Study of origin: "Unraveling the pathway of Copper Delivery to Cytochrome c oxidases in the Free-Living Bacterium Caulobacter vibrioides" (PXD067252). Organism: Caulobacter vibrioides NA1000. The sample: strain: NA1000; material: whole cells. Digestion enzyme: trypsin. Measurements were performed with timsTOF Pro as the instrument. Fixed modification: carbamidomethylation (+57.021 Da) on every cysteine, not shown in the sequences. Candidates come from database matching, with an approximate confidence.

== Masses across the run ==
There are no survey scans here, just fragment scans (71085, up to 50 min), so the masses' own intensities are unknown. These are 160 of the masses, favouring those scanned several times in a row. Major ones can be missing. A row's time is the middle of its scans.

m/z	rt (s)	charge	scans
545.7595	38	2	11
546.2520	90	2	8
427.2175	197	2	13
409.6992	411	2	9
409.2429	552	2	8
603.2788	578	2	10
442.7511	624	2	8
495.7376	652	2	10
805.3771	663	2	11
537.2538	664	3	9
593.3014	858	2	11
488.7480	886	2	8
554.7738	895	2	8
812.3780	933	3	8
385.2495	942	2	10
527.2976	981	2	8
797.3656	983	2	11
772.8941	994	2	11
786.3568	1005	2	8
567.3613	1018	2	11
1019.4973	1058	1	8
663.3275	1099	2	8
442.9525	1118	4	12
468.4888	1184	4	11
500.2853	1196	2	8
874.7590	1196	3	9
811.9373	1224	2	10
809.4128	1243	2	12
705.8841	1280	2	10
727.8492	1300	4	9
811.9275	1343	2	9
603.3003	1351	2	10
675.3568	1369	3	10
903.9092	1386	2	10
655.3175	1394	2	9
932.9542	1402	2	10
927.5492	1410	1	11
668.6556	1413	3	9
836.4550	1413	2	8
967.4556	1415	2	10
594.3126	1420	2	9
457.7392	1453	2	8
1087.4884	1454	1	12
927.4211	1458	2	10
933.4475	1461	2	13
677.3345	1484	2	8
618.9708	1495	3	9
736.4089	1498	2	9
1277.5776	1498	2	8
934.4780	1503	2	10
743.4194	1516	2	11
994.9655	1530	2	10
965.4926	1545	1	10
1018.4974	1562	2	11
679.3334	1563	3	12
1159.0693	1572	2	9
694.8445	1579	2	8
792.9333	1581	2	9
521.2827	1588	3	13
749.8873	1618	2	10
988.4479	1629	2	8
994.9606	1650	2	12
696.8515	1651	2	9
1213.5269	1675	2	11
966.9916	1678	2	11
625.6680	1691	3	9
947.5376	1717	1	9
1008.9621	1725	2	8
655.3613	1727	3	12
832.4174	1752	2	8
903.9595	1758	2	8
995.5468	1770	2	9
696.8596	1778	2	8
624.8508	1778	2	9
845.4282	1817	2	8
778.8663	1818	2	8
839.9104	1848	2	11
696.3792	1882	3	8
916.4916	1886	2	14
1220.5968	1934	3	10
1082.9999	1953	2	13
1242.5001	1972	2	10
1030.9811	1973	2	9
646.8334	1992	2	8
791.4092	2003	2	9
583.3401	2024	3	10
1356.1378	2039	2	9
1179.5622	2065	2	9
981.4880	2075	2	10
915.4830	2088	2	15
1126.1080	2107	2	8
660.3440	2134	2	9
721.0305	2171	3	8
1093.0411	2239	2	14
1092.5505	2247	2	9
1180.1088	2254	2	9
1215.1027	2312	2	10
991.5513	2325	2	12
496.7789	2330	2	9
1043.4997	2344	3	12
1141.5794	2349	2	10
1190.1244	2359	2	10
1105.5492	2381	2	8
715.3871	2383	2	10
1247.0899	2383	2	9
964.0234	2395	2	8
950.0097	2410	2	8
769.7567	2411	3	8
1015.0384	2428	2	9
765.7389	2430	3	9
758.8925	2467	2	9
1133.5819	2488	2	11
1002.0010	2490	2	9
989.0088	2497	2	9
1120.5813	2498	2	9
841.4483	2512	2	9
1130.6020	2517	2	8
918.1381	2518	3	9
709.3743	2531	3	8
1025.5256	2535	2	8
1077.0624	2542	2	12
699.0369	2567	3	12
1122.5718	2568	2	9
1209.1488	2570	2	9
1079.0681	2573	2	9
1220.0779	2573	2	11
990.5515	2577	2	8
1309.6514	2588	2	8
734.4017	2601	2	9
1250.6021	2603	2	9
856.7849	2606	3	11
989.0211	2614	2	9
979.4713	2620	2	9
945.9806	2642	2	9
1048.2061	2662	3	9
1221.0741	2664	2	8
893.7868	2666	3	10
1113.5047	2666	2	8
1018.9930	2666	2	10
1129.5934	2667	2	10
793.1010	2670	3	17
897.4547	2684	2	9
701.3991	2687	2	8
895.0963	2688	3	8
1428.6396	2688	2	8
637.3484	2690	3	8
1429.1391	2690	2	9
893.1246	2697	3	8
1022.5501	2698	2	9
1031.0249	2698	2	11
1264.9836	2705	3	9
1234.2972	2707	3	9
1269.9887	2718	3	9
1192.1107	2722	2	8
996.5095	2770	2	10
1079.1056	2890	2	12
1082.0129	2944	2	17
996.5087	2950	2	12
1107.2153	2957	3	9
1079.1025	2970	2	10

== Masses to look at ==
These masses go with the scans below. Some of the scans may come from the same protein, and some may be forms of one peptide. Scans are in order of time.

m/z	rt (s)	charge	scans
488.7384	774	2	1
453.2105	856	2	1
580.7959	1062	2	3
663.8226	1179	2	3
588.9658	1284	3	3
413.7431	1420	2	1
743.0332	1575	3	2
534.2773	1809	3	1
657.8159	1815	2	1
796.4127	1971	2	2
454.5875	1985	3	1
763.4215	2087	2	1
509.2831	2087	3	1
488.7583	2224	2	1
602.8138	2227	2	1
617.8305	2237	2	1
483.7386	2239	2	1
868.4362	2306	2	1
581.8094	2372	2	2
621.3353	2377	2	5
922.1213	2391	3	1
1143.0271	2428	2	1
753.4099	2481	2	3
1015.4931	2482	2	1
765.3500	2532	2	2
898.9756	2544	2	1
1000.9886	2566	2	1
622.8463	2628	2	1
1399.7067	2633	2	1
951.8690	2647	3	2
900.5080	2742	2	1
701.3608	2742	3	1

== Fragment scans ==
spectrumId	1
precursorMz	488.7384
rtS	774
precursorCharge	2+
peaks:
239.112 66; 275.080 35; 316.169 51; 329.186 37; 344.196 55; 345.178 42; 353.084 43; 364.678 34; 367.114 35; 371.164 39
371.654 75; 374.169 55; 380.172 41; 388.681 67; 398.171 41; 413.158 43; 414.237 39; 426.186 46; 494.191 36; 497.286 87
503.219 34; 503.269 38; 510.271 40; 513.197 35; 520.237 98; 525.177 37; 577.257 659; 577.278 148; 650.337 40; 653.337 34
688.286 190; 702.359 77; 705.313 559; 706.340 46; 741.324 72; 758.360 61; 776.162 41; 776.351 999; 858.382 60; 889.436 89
Best candidate: SLAQGESER
Estimated confidence: firm, 99%
Matched peaks:
520.237	y4
577.257	y5
705.313	y6
776.351	y7
388.681	y7++
889.436	y8
374.169	y3-NH3
688.286	y6-NH3
380.172	y7-NH3++

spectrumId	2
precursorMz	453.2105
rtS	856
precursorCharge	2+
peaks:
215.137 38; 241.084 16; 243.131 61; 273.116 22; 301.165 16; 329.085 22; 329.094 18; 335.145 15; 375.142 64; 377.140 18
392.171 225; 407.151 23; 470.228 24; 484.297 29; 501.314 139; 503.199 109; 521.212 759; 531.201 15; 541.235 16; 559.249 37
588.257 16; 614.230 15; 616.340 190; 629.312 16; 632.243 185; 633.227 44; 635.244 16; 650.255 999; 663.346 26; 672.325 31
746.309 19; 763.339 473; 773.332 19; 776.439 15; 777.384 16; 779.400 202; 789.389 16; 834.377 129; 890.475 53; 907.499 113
Best candidate: AALEEGCR
Estimated confidence: firm, 99%
Matched peaks:
335.145	y2
392.171	y3
521.212	y4
650.255	y5
763.339	y6
834.377	y7
375.142	y3-NH3
503.199	y4-H2O
632.243	y5-H2O
633.227	y5-NH3
746.309	y6-NH3
215.137	LE-CO internal
243.131	LE internal

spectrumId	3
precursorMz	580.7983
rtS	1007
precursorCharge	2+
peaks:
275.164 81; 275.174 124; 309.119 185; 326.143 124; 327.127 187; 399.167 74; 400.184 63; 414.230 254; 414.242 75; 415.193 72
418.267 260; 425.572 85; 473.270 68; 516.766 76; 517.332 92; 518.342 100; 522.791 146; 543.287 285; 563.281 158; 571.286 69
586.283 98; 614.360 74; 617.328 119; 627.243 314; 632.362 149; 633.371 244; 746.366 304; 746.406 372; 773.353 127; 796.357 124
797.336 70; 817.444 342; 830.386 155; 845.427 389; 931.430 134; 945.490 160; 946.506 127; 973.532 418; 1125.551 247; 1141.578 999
Best candidate: QSQANDVAISK
Estimated confidence: firm, 99%
Matched peaks:
418.267	y4
517.332	y5
632.362	y6
746.406	y7
817.444	y8
945.490	y9
516.766	y10++
415.193	b4
614.360	y6-H2O
326.143	b3-H2O
327.127	b3-NH3
627.243	b6-NH3
796.357	b8-H2O
797.336	b8-NH3
400.184	ANDV internal
Likely interfering peptide: DAKVEDNIAGK, 2+, precursor 580.30. Ions: y3 275.174, y6 617.328, y7 746.366, y9 973.532

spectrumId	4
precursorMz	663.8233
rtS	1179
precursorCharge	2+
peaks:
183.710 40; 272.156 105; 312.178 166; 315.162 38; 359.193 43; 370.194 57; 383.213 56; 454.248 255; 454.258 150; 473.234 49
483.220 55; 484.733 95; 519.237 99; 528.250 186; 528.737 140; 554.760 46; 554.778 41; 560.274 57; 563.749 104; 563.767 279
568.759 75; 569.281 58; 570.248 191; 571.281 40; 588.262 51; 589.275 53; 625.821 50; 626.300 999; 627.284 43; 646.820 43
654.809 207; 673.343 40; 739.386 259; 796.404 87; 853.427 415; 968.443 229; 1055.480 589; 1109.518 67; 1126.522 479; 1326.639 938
Best candidate: SIASDGGIGDAAHR
Estimated confidence: firm, 99%
Matched peaks:
312.178	y2
383.213	y3
454.248	y4
569.281	y5
626.300	y6
739.386	y7
370.194	y7++
796.404	y8
853.427	y9
968.443	y10
484.733	y10++
1055.480	y11
528.250	y11++
1126.522	y12
563.767	y12++
272.156	b3
359.193	b4
588.262	b7
519.237	y11-H2O++
1109.518	y12-NH3
554.760	y12-H2O++
570.248	b7-H2O
654.809	precursor-H2O++
1326.639	precursor

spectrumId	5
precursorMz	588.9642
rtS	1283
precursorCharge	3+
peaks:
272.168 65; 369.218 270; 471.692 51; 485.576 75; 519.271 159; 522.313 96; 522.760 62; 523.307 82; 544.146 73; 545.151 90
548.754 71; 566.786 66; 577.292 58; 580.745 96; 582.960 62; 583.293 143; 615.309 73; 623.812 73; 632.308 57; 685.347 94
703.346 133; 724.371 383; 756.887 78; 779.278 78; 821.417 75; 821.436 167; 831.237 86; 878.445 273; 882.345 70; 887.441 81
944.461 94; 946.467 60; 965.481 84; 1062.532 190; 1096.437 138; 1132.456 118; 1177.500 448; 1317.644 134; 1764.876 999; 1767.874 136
Best candidate: GPVGHAPSPSGPSDHLPR
Estimated confidence: firm, 99%
Matched peaks:
272.168	y2
522.313	y4
724.371	y6
821.417	y7
878.445	y8
965.481	y9
1062.532	y10
623.812	y12++
1317.644	y13
519.271	b6
703.346	b8
887.441	b10
944.461	b11
522.760	y10-H2O++
615.309	y12-NH3++
685.347	b8-H2O
582.960	precursor-H2O+++
583.293	precursor-NH3+++
1764.876	precursor

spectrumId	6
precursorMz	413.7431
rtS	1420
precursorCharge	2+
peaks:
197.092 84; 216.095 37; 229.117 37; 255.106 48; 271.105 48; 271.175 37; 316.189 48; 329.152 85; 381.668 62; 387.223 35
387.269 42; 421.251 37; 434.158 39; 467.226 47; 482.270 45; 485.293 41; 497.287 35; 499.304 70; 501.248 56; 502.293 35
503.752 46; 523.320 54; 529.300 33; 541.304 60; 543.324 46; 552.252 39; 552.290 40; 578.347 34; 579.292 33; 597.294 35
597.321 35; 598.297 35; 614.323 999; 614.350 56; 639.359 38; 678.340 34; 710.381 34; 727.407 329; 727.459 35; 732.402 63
Best candidate: VIDRGPGL
Estimated confidence: firm, 99%
Matched peaks:
499.304	y5
614.323	y6
727.407	y7
541.304	b5
482.270	y5-NH3
597.294	y6-NH3
710.381	y7-NH3
229.117	ID internal

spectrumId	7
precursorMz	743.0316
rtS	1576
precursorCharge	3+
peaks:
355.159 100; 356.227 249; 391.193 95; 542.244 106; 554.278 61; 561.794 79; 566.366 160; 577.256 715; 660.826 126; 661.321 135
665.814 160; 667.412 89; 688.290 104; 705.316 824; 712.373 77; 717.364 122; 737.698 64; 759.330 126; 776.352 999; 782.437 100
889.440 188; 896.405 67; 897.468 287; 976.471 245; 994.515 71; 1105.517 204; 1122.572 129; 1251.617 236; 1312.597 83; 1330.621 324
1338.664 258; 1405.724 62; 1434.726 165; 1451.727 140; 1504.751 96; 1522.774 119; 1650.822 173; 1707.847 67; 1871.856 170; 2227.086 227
Relative to scan 1, this peptide measures about 1250.61 Da heavier. Shared peaks include scan 1's y5, y6, y7 and y8.
Best candidate: VKQPLTDDPQESLAQGESER
Estimated confidence: firm, 99%
Matched peaks:
391.193	y3
577.256	y5
705.316	y6
776.352	y7
889.440	y8
976.471	y9
1105.517	y10
1330.621	y12
665.814	y12++
1871.856	y17
356.227	b3
566.366	b5
667.412	b6
782.437	b7
897.468	b8
994.515	b9
1122.572	b10
561.794	b10++
1251.617	b11
1338.664	b12
1451.727	b13
1522.774	b14
1650.822	b15
1707.847	b16
688.290	y6-NH3
759.330	y7-NH3
1312.597	y12-H2O
660.826	b12-H2O++
661.321	b12-NH3++
1434.726	b13-NH3
717.364	b13-H2O++
1504.751	b14-H2O
2227.086	precursor
355.159	PQE internal
542.244	PLTDD internal

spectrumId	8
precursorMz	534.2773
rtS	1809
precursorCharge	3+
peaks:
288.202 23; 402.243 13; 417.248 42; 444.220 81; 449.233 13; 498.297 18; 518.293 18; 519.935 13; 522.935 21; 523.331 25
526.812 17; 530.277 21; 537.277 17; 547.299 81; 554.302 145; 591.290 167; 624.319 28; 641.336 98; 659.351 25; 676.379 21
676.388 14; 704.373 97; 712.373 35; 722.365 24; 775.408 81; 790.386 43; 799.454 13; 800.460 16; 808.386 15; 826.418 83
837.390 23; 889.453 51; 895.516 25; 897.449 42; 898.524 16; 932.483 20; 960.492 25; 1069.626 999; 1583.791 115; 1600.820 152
Best candidate: TRADFLANASHELR
Estimated confidence: firm, 99%
Matched peaks:
288.202	y2
417.248	y3
554.302	y4
641.336	y5
712.373	y6
826.418	y7
897.449	y8
449.233	y8++
444.220	b4
591.290	b5
704.373	b6
775.408	b7
889.453	b8
960.492	b9
537.277	y4-NH3
624.319	y5-NH3
676.379	a6
1600.820	precursor

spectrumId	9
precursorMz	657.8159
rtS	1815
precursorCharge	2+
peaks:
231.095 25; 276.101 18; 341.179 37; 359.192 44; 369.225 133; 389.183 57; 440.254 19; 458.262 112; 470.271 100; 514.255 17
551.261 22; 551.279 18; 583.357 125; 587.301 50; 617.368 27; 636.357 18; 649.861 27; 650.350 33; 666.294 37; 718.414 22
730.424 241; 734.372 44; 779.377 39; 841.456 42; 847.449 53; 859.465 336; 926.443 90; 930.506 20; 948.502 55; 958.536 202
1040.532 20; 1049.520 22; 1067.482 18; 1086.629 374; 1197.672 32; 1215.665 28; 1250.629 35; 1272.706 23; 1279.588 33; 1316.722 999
Best candidate: M[Oxidation]QIFLDSTDTK
Estimated confidence: good, 90%
Matched peaks:
551.261	y5
666.294	y6
779.377	y7
926.443	y8
276.101	b2
389.183	b3
1067.482	b9

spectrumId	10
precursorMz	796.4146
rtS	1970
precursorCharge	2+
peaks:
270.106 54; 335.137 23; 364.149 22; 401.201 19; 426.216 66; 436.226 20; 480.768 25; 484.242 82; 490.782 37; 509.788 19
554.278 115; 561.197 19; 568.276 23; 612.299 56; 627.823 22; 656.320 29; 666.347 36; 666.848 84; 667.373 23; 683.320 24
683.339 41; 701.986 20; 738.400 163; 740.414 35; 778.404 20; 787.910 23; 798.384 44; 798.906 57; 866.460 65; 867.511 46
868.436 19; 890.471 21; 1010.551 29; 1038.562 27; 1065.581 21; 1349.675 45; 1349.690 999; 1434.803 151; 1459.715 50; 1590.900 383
Best candidate: LEPGDTLQAIQNHR
Estimated confidence: good, 85%
Also possible: other [speculative, 15%]
Matched peaks:
426.216	y3
554.278	y4
738.400	y6
866.460	y7
1349.690	y12
666.347	y12-H2O++
270.106	PGD internal
484.242	PGDTL internal
612.299	PGDTLQ internal

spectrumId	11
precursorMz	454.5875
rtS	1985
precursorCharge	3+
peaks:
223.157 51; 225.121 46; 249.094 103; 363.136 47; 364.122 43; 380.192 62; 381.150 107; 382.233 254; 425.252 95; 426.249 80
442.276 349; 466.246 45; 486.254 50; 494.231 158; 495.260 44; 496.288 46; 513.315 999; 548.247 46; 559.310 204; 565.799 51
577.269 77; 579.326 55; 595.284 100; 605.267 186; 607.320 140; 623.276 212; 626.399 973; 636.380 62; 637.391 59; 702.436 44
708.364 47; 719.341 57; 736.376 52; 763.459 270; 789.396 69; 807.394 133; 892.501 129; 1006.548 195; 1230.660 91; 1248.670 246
Best candidate: IELNEHIAPLGR
Estimated confidence: firm, 99%
Matched peaks:
442.276	y4
513.315	y5
626.399	y6
763.459	y7
382.233	y7++
892.501	y8
1006.548	y9
1248.670	y11
425.252	y4-NH3
496.288	y5-NH3
495.260	y9-NH3++
1230.660	y11-H2O
225.121	b2-H2O
719.341	b6-NH3
380.192	EHI internal
381.150	NEH internal

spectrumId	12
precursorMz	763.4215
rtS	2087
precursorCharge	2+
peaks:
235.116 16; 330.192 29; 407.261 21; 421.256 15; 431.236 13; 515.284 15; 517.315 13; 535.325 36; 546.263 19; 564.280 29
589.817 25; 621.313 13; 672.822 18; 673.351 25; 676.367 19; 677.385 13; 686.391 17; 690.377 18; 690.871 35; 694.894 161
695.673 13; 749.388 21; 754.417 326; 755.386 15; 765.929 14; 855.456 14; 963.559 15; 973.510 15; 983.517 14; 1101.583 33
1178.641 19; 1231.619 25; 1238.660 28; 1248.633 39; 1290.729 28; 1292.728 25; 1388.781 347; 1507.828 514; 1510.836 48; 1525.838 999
Best candidate: HPLTDKGLEQFLK
Estimated confidence: firm, 99%
Matched peaks:
407.261	y3
535.325	y4
1178.641	y10
589.817	y10++
1388.781	y12
694.894	y12++
235.116	b2
564.280	b5
749.388	b7
690.377	b12++
517.315	y4-H2O
686.391	y12-NH3++
330.192	b3-H2O
431.236	b4-H2O
546.263	b5-H2O
973.510	b9-H2O
1101.583	b10-H2O
1248.633	b11-H2O
754.417	precursor-H2O++
1525.838	precursor

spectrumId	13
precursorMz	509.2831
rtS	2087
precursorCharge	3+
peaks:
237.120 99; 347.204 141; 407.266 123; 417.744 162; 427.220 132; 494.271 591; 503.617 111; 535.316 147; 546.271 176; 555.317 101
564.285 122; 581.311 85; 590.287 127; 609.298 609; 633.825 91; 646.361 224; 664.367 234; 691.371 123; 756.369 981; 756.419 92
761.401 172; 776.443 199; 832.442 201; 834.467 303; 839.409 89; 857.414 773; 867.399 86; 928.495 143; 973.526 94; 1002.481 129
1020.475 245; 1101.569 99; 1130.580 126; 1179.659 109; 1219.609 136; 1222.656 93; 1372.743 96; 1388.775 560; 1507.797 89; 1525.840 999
Same neutral mass as scan 12, at another charge and at about the same time. Recurring here: scan 12's b5, y3, y4 and y12.
Best candidate: HPLTDKGLEQFLK
Estimated confidence: firm, 99%
Matched peaks:
407.266	y3
535.316	y4
664.367	y5
834.467	y7
417.744	y7++
646.361	y11++
1388.775	y12
564.285	b5
633.825	b11++
581.311	y10-NH3++
546.271	b5-H2O
973.526	b9-H2O
1101.569	b10-H2O
503.617	precursor-NH3+++
1525.840	precursor
427.220	PLTD internal

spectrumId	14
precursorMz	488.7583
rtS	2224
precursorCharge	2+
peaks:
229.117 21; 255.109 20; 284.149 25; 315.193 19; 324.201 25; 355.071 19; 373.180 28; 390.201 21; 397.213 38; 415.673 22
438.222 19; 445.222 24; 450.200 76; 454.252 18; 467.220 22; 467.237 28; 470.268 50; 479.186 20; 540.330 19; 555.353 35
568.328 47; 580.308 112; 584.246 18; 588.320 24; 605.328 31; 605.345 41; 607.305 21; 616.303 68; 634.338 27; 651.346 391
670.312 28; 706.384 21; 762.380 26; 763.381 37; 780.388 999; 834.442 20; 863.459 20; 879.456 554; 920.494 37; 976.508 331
Best candidate: PVEALRYE
Estimated confidence: firm, 99%
Matched peaks:
467.220	y3
580.308	y4
651.346	y5
780.388	y6
879.456	y7
450.200	y3-NH3
762.380	y6-H2O
976.508	precursor
229.117	VE internal

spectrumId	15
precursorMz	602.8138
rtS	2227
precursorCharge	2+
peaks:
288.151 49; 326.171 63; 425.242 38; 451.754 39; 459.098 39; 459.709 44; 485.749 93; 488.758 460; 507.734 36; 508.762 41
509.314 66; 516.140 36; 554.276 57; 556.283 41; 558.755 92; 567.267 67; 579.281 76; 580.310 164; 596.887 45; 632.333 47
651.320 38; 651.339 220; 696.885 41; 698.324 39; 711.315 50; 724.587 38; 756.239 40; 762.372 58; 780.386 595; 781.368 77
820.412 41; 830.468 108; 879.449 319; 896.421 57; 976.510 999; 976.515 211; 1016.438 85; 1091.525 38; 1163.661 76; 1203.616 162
Relative to scan 14, the neutral mass is about 228.11 Da heavier. Recurring here: that scan's y4, y5, y6 and y7.
Best candidate: LDPVEALRYE
Estimated confidence: firm, 99%
Matched peaks:
580.310	y4
651.339	y5
780.386	y6
879.449	y7
976.510	y8
488.758	y8++
1091.525	y9
326.171	b3
425.242	b4
554.276	b5
762.372	y6-H2O

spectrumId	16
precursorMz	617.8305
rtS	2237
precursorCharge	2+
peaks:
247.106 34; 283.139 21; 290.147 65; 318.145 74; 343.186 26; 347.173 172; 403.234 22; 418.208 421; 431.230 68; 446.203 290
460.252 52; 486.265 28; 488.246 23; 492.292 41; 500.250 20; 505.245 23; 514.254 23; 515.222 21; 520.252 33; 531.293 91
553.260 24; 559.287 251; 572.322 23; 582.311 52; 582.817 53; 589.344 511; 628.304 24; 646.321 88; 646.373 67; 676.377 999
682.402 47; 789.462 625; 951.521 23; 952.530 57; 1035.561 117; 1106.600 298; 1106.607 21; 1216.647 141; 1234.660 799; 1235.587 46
Best candidate: AGAT[Dehydrated]YISPFIGR
Estimated confidence: good, 90%
Matched peaks:
492.292	y4
589.344	y5
676.377	y6
789.462	y7
952.530	y8
1035.561	y9
1106.600	y10
582.311	y11++
283.139	b4
446.203	b5
559.287	b6
646.321	b7
572.322	y5-NH3
628.304	b7-H2O
418.208	a5
531.293	a6
1234.660	precursor
247.106	T[Dehydrated]Y internal
318.145	AT[Dehydrated]Y internal
431.230	AT[Dehydrated]YI internal
582.817	y11++ 13C

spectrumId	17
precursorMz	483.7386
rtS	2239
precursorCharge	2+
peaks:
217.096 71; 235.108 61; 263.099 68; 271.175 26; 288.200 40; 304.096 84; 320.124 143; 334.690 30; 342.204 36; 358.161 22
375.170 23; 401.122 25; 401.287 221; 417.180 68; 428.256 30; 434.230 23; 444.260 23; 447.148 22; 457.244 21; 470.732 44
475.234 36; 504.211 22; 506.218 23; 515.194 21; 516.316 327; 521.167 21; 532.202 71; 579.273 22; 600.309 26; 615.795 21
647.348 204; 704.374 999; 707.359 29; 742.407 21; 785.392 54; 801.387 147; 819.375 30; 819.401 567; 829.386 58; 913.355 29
Best candidate: FDGMDLIR
Estimated confidence: firm, 99%
Matched peaks:
288.200	y2
401.287	y3
516.316	y4
647.348	y5
704.374	y6
819.401	y7
263.099	b2
320.124	b3
271.175	y2-NH3
801.387	y7-H2O
235.108	a2
475.234	precursor-NH3++
304.096	DGM internal
342.204	DLI internal
417.180	GMDL internal

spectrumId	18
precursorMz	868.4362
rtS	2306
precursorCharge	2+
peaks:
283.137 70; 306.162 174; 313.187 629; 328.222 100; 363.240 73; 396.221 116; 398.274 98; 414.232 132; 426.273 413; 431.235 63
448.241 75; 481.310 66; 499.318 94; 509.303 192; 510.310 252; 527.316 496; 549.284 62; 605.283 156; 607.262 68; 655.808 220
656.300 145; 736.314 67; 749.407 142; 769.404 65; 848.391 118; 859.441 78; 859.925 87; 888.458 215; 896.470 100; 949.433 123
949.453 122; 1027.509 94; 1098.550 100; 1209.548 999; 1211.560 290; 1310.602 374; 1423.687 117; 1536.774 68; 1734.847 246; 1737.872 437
Best candidate: AQLITPYTLEANDMR
Estimated confidence: firm, 99%
Matched peaks:
306.162	y2
848.391	y7
949.433	y8
1209.548	y10
605.283	y10++
1310.602	y11
655.808	y11++
1423.687	y12
1536.774	y13
313.187	b3
426.273	b4
527.316	b5
509.303	b5-H2O
398.274	a4
859.441	precursor-H2O++
859.925	precursor-NH3++
328.222	LIT internal

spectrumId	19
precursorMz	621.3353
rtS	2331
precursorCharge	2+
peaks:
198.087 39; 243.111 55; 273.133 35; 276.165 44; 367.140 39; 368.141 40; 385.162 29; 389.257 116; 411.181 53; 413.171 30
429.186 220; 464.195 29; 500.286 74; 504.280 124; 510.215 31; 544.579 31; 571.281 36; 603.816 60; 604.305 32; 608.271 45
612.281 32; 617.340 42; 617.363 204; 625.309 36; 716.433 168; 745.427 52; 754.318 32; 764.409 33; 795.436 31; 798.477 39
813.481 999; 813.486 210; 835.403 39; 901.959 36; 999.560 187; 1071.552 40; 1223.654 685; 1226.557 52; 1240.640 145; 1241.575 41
Best candidate: QNWPVIDITR
Estimated confidence: firm, 99%
Matched peaks:
276.165	y2
389.257	y3
504.280	y4
617.363	y5
716.433	y6
813.481	y7
999.560	y8
500.286	y8++
243.111	b2
429.186	b3
625.309	b5
411.181	b3-H2O
835.403	b7-H2O

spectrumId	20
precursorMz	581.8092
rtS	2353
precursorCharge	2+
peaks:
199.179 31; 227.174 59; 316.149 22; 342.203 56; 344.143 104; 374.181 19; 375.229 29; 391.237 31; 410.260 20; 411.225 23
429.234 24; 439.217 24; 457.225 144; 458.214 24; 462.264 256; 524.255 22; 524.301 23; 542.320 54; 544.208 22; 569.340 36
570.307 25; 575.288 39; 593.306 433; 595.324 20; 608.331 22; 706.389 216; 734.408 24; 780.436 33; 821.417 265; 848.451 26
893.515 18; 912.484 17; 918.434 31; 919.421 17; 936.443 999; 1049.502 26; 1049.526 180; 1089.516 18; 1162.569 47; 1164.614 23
Best candidate: LIDDLMSLSR
Estimated confidence: firm, 99%
Matched peaks:
375.229	y3
462.264	y4
593.306	y5
706.389	y6
821.417	y7
936.443	y8
1049.526	y9
227.174	b2
342.203	b3
457.225	b4
570.307	b5
575.288	y5-H2O
918.434	y8-H2O
919.421	y8-NH3
439.217	b4-H2O
199.179	a2
429.234	a4
542.320	a5
344.143	IDD internal

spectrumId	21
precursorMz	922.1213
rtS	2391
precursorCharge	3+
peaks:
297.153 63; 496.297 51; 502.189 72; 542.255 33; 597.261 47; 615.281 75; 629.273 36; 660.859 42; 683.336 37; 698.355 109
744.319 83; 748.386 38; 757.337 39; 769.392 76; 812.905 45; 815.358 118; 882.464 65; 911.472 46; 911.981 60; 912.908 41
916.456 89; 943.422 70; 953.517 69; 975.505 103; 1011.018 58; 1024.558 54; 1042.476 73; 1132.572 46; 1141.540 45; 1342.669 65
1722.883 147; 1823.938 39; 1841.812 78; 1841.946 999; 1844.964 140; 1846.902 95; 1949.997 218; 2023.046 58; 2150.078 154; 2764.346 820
Best candidate: WGEELEAGAVVESSPAQAALASDIAHR
Estimated confidence: firm, 99%
Matched peaks:
496.297	y4
698.355	y6
769.392	y7
882.464	y8
953.517	y9
1024.558	y10
660.859	y13++
1722.883	y17
911.472	y18++
1949.997	y20
975.505	y20++
1011.018	y21++
2150.078	y22
502.189	b4
615.281	b5
744.319	b6
815.358	b7
943.422	b9
1042.476	b10
1141.540	b11
597.261	b5-H2O
916.456	precursor-NH3+++
2764.346	precursor
297.153	PAQ internal
911.981	y18++ 13C

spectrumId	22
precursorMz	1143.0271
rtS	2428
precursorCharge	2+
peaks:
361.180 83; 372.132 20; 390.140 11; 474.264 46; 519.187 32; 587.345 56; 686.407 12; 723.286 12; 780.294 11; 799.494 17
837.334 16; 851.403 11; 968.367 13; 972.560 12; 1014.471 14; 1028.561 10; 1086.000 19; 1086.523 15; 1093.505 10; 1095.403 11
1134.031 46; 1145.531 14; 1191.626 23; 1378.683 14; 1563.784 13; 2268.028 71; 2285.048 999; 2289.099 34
Best candidate: NGSMEGFGQGEYGGDIVLIGER
Estimated confidence: firm, 99%
Matched peaks:
361.180	y3
474.264	y4
587.345	y5
686.407	y6
799.494	y7
1028.561	y10
1191.626	y11
1086.000	y21++
390.140	b4
519.187	b5
780.294	b8
372.132	b4-H2O
1134.031	precursor-H2O++

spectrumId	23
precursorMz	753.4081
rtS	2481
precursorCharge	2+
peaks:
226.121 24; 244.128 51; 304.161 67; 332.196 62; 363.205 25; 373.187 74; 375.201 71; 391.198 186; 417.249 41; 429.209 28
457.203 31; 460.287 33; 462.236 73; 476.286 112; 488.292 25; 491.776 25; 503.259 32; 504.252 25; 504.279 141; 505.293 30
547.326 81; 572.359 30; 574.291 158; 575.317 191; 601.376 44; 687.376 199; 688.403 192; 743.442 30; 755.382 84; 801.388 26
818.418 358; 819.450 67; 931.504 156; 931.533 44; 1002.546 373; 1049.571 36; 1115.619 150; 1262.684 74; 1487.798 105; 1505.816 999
Best candidate: DKFLAIMLAQAER
Estimated confidence: firm, 99%
Matched peaks:
304.161	y2
375.201	y3
503.259	y4
574.291	y5
687.376	y6
818.418	y7
931.504	y8
1002.546	y9
1115.619	y10
1262.684	y11
244.128	b2
391.198	b3
504.279	b4
575.317	b5
688.403	b6
819.450	b7
801.388	y7-NH3
226.121	b2-H2O
373.187	b3-H2O
363.205	a3
476.286	a4
547.326	a5
1505.816	precursor
332.196	FLA internal

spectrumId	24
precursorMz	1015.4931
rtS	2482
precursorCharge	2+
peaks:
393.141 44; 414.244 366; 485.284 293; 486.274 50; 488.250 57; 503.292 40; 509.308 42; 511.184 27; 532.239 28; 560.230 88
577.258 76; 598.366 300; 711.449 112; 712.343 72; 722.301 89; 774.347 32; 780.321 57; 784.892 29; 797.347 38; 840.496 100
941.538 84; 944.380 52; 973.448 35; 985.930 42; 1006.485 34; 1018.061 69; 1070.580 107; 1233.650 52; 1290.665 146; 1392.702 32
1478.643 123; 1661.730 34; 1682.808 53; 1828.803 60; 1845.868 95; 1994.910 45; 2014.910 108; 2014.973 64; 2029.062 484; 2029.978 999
Best candidate: AIYDNYGYETEILAAS[Dehydrated]VR
Estimated confidence: good, 85%
Also possible: other [speculative, 15%]
Matched peaks:
414.244	y4
485.284	y5
598.366	y6
711.449	y7
840.496	y8
941.538	y9
1070.580	y10
1233.650	y11
1290.665	y12
1682.808	y15
1845.868	y16
577.258	b5
797.347	b7
560.230	b5-NH3
722.301	b6-H2O
780.321	b7-NH3
1006.485	precursor-H2O++
2029.978	precursor
393.141	YDN internal

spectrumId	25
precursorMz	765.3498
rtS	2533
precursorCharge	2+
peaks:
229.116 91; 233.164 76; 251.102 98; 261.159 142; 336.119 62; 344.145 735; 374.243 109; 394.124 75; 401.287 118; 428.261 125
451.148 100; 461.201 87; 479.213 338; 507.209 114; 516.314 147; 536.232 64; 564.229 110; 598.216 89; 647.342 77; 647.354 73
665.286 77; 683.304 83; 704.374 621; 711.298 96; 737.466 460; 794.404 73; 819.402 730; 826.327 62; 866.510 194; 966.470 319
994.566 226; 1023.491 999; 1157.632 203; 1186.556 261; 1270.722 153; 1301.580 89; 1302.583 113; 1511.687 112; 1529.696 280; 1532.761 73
Compared with scan 17, the neutral mass is about 563.22 Da heavier. The peaks in common include that scan's y3, y4, y5, y6 and y7. Shifted by that mass: scan 17's b2 to 826.327 (b7 here).
Best candidate: LDDYGFDGMDLIR
Estimated confidence: firm, 99%
Matched peaks:
401.287	y3
516.314	y4
647.354	y5
704.374	y6
819.402	y7
966.470	y8
1023.491	y9
1186.556	y10
1301.580	y11
229.116	b2
344.145	b3
507.209	b4
564.229	b5
711.298	b6
826.327	b7
479.213	a4
536.232	a5
683.304	a6
1529.696	precursor
336.119	DYG internal
394.124	DDY internal
451.148	DDYG internal
1302.583	y11 13C

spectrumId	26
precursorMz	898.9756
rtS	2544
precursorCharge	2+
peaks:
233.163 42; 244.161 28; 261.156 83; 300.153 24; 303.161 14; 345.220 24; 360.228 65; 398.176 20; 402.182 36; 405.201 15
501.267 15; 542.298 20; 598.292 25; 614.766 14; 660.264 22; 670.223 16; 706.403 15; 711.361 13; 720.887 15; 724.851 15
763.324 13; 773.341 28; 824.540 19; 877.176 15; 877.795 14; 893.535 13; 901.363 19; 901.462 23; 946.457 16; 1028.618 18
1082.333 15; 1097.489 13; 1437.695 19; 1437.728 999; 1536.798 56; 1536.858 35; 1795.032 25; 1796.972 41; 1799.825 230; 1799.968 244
Best candidate: LFVPPSDAYTLTFTPK
Estimated confidence: good, 90%
Matched peaks:
244.161	y2
706.403	y6
1437.728	y13
1536.798	y14
261.156	b2
360.228	b3
233.163	a2

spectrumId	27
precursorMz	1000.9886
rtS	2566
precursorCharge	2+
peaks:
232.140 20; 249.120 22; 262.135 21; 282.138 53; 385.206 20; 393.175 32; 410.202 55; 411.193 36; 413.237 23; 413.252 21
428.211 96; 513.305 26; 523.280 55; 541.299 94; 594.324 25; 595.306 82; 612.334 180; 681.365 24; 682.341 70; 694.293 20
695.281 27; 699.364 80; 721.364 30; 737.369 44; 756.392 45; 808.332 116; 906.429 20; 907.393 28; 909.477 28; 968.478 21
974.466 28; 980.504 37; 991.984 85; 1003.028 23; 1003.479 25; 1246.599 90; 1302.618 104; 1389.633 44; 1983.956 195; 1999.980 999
Best candidate: QAVEIASGPGALVNDWMDK
Estimated confidence: firm, 99%
Matched peaks:
262.135	y2
393.175	y3
694.293	y5
808.332	y6
907.393	y7
1302.618	y12
1389.633	y13
428.211	b4
541.299	b5
612.334	b6
699.364	b7
756.392	b8
410.202	b4-H2O
411.193	b4-NH3
523.280	b5-H2O
594.324	b6-H2O
595.306	b6-NH3
681.365	b7-H2O
682.341	b7-NH3
513.305	a5
991.984	precursor-H2O++
413.237	AVEI internal

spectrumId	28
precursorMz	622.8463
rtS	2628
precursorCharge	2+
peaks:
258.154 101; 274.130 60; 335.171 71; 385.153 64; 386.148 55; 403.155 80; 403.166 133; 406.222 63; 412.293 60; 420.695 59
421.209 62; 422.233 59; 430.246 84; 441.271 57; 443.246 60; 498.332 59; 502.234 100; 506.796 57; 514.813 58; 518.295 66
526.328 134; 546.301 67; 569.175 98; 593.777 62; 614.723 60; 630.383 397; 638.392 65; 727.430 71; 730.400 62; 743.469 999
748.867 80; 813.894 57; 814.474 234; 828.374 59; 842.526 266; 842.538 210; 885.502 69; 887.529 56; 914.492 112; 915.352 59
Best candidate: TDWVLIDIAAK
Estimated confidence: good, 90%
Matched peaks:
630.383	y6
743.469	y7
842.538	y8
514.813	y9++
403.166	b3
502.234	b4
385.153	b3-H2O
441.271	VLID internal

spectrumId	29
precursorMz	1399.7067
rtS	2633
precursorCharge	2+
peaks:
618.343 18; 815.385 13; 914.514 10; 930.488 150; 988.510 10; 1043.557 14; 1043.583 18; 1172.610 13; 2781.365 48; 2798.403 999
Best candidate: GVTVDDVESALNAQNLELPAGSLESAAK
Estimated confidence: tentative, 60%
Also possible: other [tentative, 40%]
Matched peaks:
618.343	y6
930.488	y10
1043.583	y11
1172.610	y12
815.385	b8
2798.403	precursor

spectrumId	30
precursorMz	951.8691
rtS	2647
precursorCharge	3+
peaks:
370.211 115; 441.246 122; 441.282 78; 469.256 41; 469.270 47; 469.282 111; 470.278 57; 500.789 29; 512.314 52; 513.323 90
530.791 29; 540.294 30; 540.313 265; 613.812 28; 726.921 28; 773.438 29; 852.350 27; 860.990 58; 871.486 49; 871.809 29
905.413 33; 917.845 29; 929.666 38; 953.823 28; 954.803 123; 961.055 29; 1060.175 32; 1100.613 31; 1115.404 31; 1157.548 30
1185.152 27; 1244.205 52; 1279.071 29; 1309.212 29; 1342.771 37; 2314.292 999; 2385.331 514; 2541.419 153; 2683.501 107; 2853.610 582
Best candidate: AVAAGVAPNALAQPVAKPVEPPFAAILDR
Estimated confidence: tentative, 60%
Also possible: other [tentative, 40%]
Matched peaks:
726.921	y13++
2314.292	y22
2385.331	y23
2541.419	y25
871.486	y26+++
2683.501	y27
370.211	b5
469.282	b6
540.313	b7
1100.613	y21-NH3++
441.282	a6
2853.610	precursor

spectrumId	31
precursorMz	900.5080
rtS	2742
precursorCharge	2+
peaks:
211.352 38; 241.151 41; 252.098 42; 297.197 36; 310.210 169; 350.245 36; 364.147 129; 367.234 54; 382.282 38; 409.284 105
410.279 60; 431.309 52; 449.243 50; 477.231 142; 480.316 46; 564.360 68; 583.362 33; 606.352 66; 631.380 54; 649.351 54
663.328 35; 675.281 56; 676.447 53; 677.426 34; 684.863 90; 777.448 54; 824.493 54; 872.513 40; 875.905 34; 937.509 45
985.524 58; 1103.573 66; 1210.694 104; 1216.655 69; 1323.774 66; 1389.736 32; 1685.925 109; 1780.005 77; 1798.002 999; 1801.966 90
Best candidate: FTDILPIEHIYALVR
Estimated confidence: tentative, 60%
Also possible: other [tentative, 40%]
Matched peaks:
1210.694	y10
1323.774	y11
364.147	b3
477.231	b4

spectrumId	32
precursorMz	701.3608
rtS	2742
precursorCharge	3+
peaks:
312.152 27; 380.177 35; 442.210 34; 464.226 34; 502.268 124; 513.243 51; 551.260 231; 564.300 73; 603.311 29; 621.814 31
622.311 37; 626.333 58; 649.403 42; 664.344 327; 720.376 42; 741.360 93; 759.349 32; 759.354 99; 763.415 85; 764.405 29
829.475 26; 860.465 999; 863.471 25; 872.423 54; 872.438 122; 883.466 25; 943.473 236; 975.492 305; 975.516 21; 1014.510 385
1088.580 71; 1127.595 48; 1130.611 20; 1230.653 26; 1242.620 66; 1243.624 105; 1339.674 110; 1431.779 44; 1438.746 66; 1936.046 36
Best candidate: KLEMPCIAALDPVISAMSR
Estimated confidence: firm, 99%
Matched peaks:
464.226	y4
551.260	y5
664.344	y6
763.415	y7
860.465	y8
975.492	y9
1088.580	y10
1230.653	y12
502.268	b4
759.354	b6
380.177	b6++
872.438	b7
943.473	b8
1014.510	b9
1127.595	b10
564.300	b10++
1242.620	b11
621.814	b11++
1339.674	b12
1438.746	b13
312.152	DPV internal
442.210	PCIA internal
626.333	PCIAAL internal
622.311	b11++ 13C

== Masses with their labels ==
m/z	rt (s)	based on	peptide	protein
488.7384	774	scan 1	SLAQGESER	CC_0001
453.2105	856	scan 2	AALEEGCR	CC_0001
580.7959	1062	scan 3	QSQANDVAISK	acrB3
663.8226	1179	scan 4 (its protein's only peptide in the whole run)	SIASDGGIGDAAHR	Lysozyme family protein (A0A0H3C654) (rests on one peptide)
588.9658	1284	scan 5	GPVGHAPSPSGPSDHLPR	Conserved hypothetical cytosolic protein (A0A0H3C5N5)
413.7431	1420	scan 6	VIDRGPGL	phoR
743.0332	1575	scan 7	VKQPLTDDPQESLAQGESER	CC_0001
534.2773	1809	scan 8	TRADFLANASHELR	phoR
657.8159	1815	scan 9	M[Oxidation]QIFLDSTDTK	tal
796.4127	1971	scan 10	LEPGDTLQAIQNHR	Conserved hypothetical cytosolic protein (A0A0H3C5N5)
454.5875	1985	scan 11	IELNEHIAPLGR	phoR
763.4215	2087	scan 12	HPLTDKGLEQFLK	tal
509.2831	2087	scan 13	HPLTDKGLEQFLK	tal
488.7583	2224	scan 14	PVEALRYE	Lipoprotein releasing system transmembrane protein lolE (A0A0H3C9A2)
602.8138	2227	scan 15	LDPVEALRYE	Lipoprotein releasing system transmembrane protein lolE (A0A0H3C9A2)
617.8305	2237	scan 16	AGAT[Dehydrated]YISPFIGR	tal
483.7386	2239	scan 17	FDGMDLIR	tal
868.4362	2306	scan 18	AQLITPYTLEANDMR	Chitooligosaccharide deacetylase (A0A0H3CB99)
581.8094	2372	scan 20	LIDDLMSLSR	phoR
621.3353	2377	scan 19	QNWPVIDITR	CC_0001
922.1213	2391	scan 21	WGEELEAGAVVESSPAQAALASDIAHR	Conserved hypothetical cytosolic protein (A0A0H3C5N5)
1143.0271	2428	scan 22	NGSMEGFGQGEYGGDIVLIGER	Lipoprotein releasing system transmembrane protein lolE (A0A0H3C9A2)
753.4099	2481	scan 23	DKFLAIMLAQAER	phoR
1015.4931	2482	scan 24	AIYDNYGYETEILAAS[Dehydrated]VR	tal
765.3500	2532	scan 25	LDDYGFDGMDLIR	tal
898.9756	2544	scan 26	LFVPPSDAYTLTFTPK	Thioesterase (A0A0H3CAX7)
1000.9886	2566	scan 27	QAVEIASGPGALVNDWMDK	Lipoprotein releasing system transmembrane protein lolE (A0A0H3C9A2)
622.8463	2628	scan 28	TDWVLIDIAAK	Thioesterase (A0A0H3CAX7)
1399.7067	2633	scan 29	GVTVDDVESALNAQNLELPAGSLESAAK (uncertain)	acrB3, if the peptide is right
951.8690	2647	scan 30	AVAAGVAPNALAQPVAKPVEPPFAAILDR (uncertain)	phoR, if the peptide is right
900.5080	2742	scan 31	FTDILPIEHIYALVR (uncertain)	CC_0001, if the peptide is right
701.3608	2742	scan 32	KLEMPCIAALDPVISAMSR	CC_0001

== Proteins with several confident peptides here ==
- Scans 1, 2, 7, 19 and 32: 5 peptides of Putative pyruvate, phosphate dikinase regulatory protein (CC_0001, Q9AC59). These scans cover residues 16-35, 112-138 and 281-290 of its 315 residues. Scan 31 may belong here too.
- Scans 5, 10 and 21: 3 peptides of Conserved hypothetical cytosolic protein (CCNA_00524, A0A0H3C5N5). These scans cover residues 197-241 and 259-272 of its 374 residues.
- Scans 6, 8, 11, 20 and 23: 5 peptides of histidine kinase (phoR, A0A0H3C6G0). These scans cover residues 201-214, 239-251, 255-276 and 383-390 of its 471 residues. Scan 30 may belong here too.
- Scans 9, 12, 13, 16, 17, 24 and 25: 6 peptides of Probable transaldolase (tal, B8H6D3). These scans cover residues 1-11, 121-145, 149-166 and 195-207 of its 217 residues.
- Scans 14, 15, 22 and 27: 4 peptides of Lipoprotein releasing system transmembrane protein lolE (CCNA_02007, A0A0H3C9A2). These scans cover residues 143-164, 251-269 and 417-426 of its 426 residues.
- Scans 26 and 28: 2 peptides of Thioesterase (CCNA_02592, A0A0H3CAX7). These scans cover residues 4-19 and 112-122 of its 139 residues.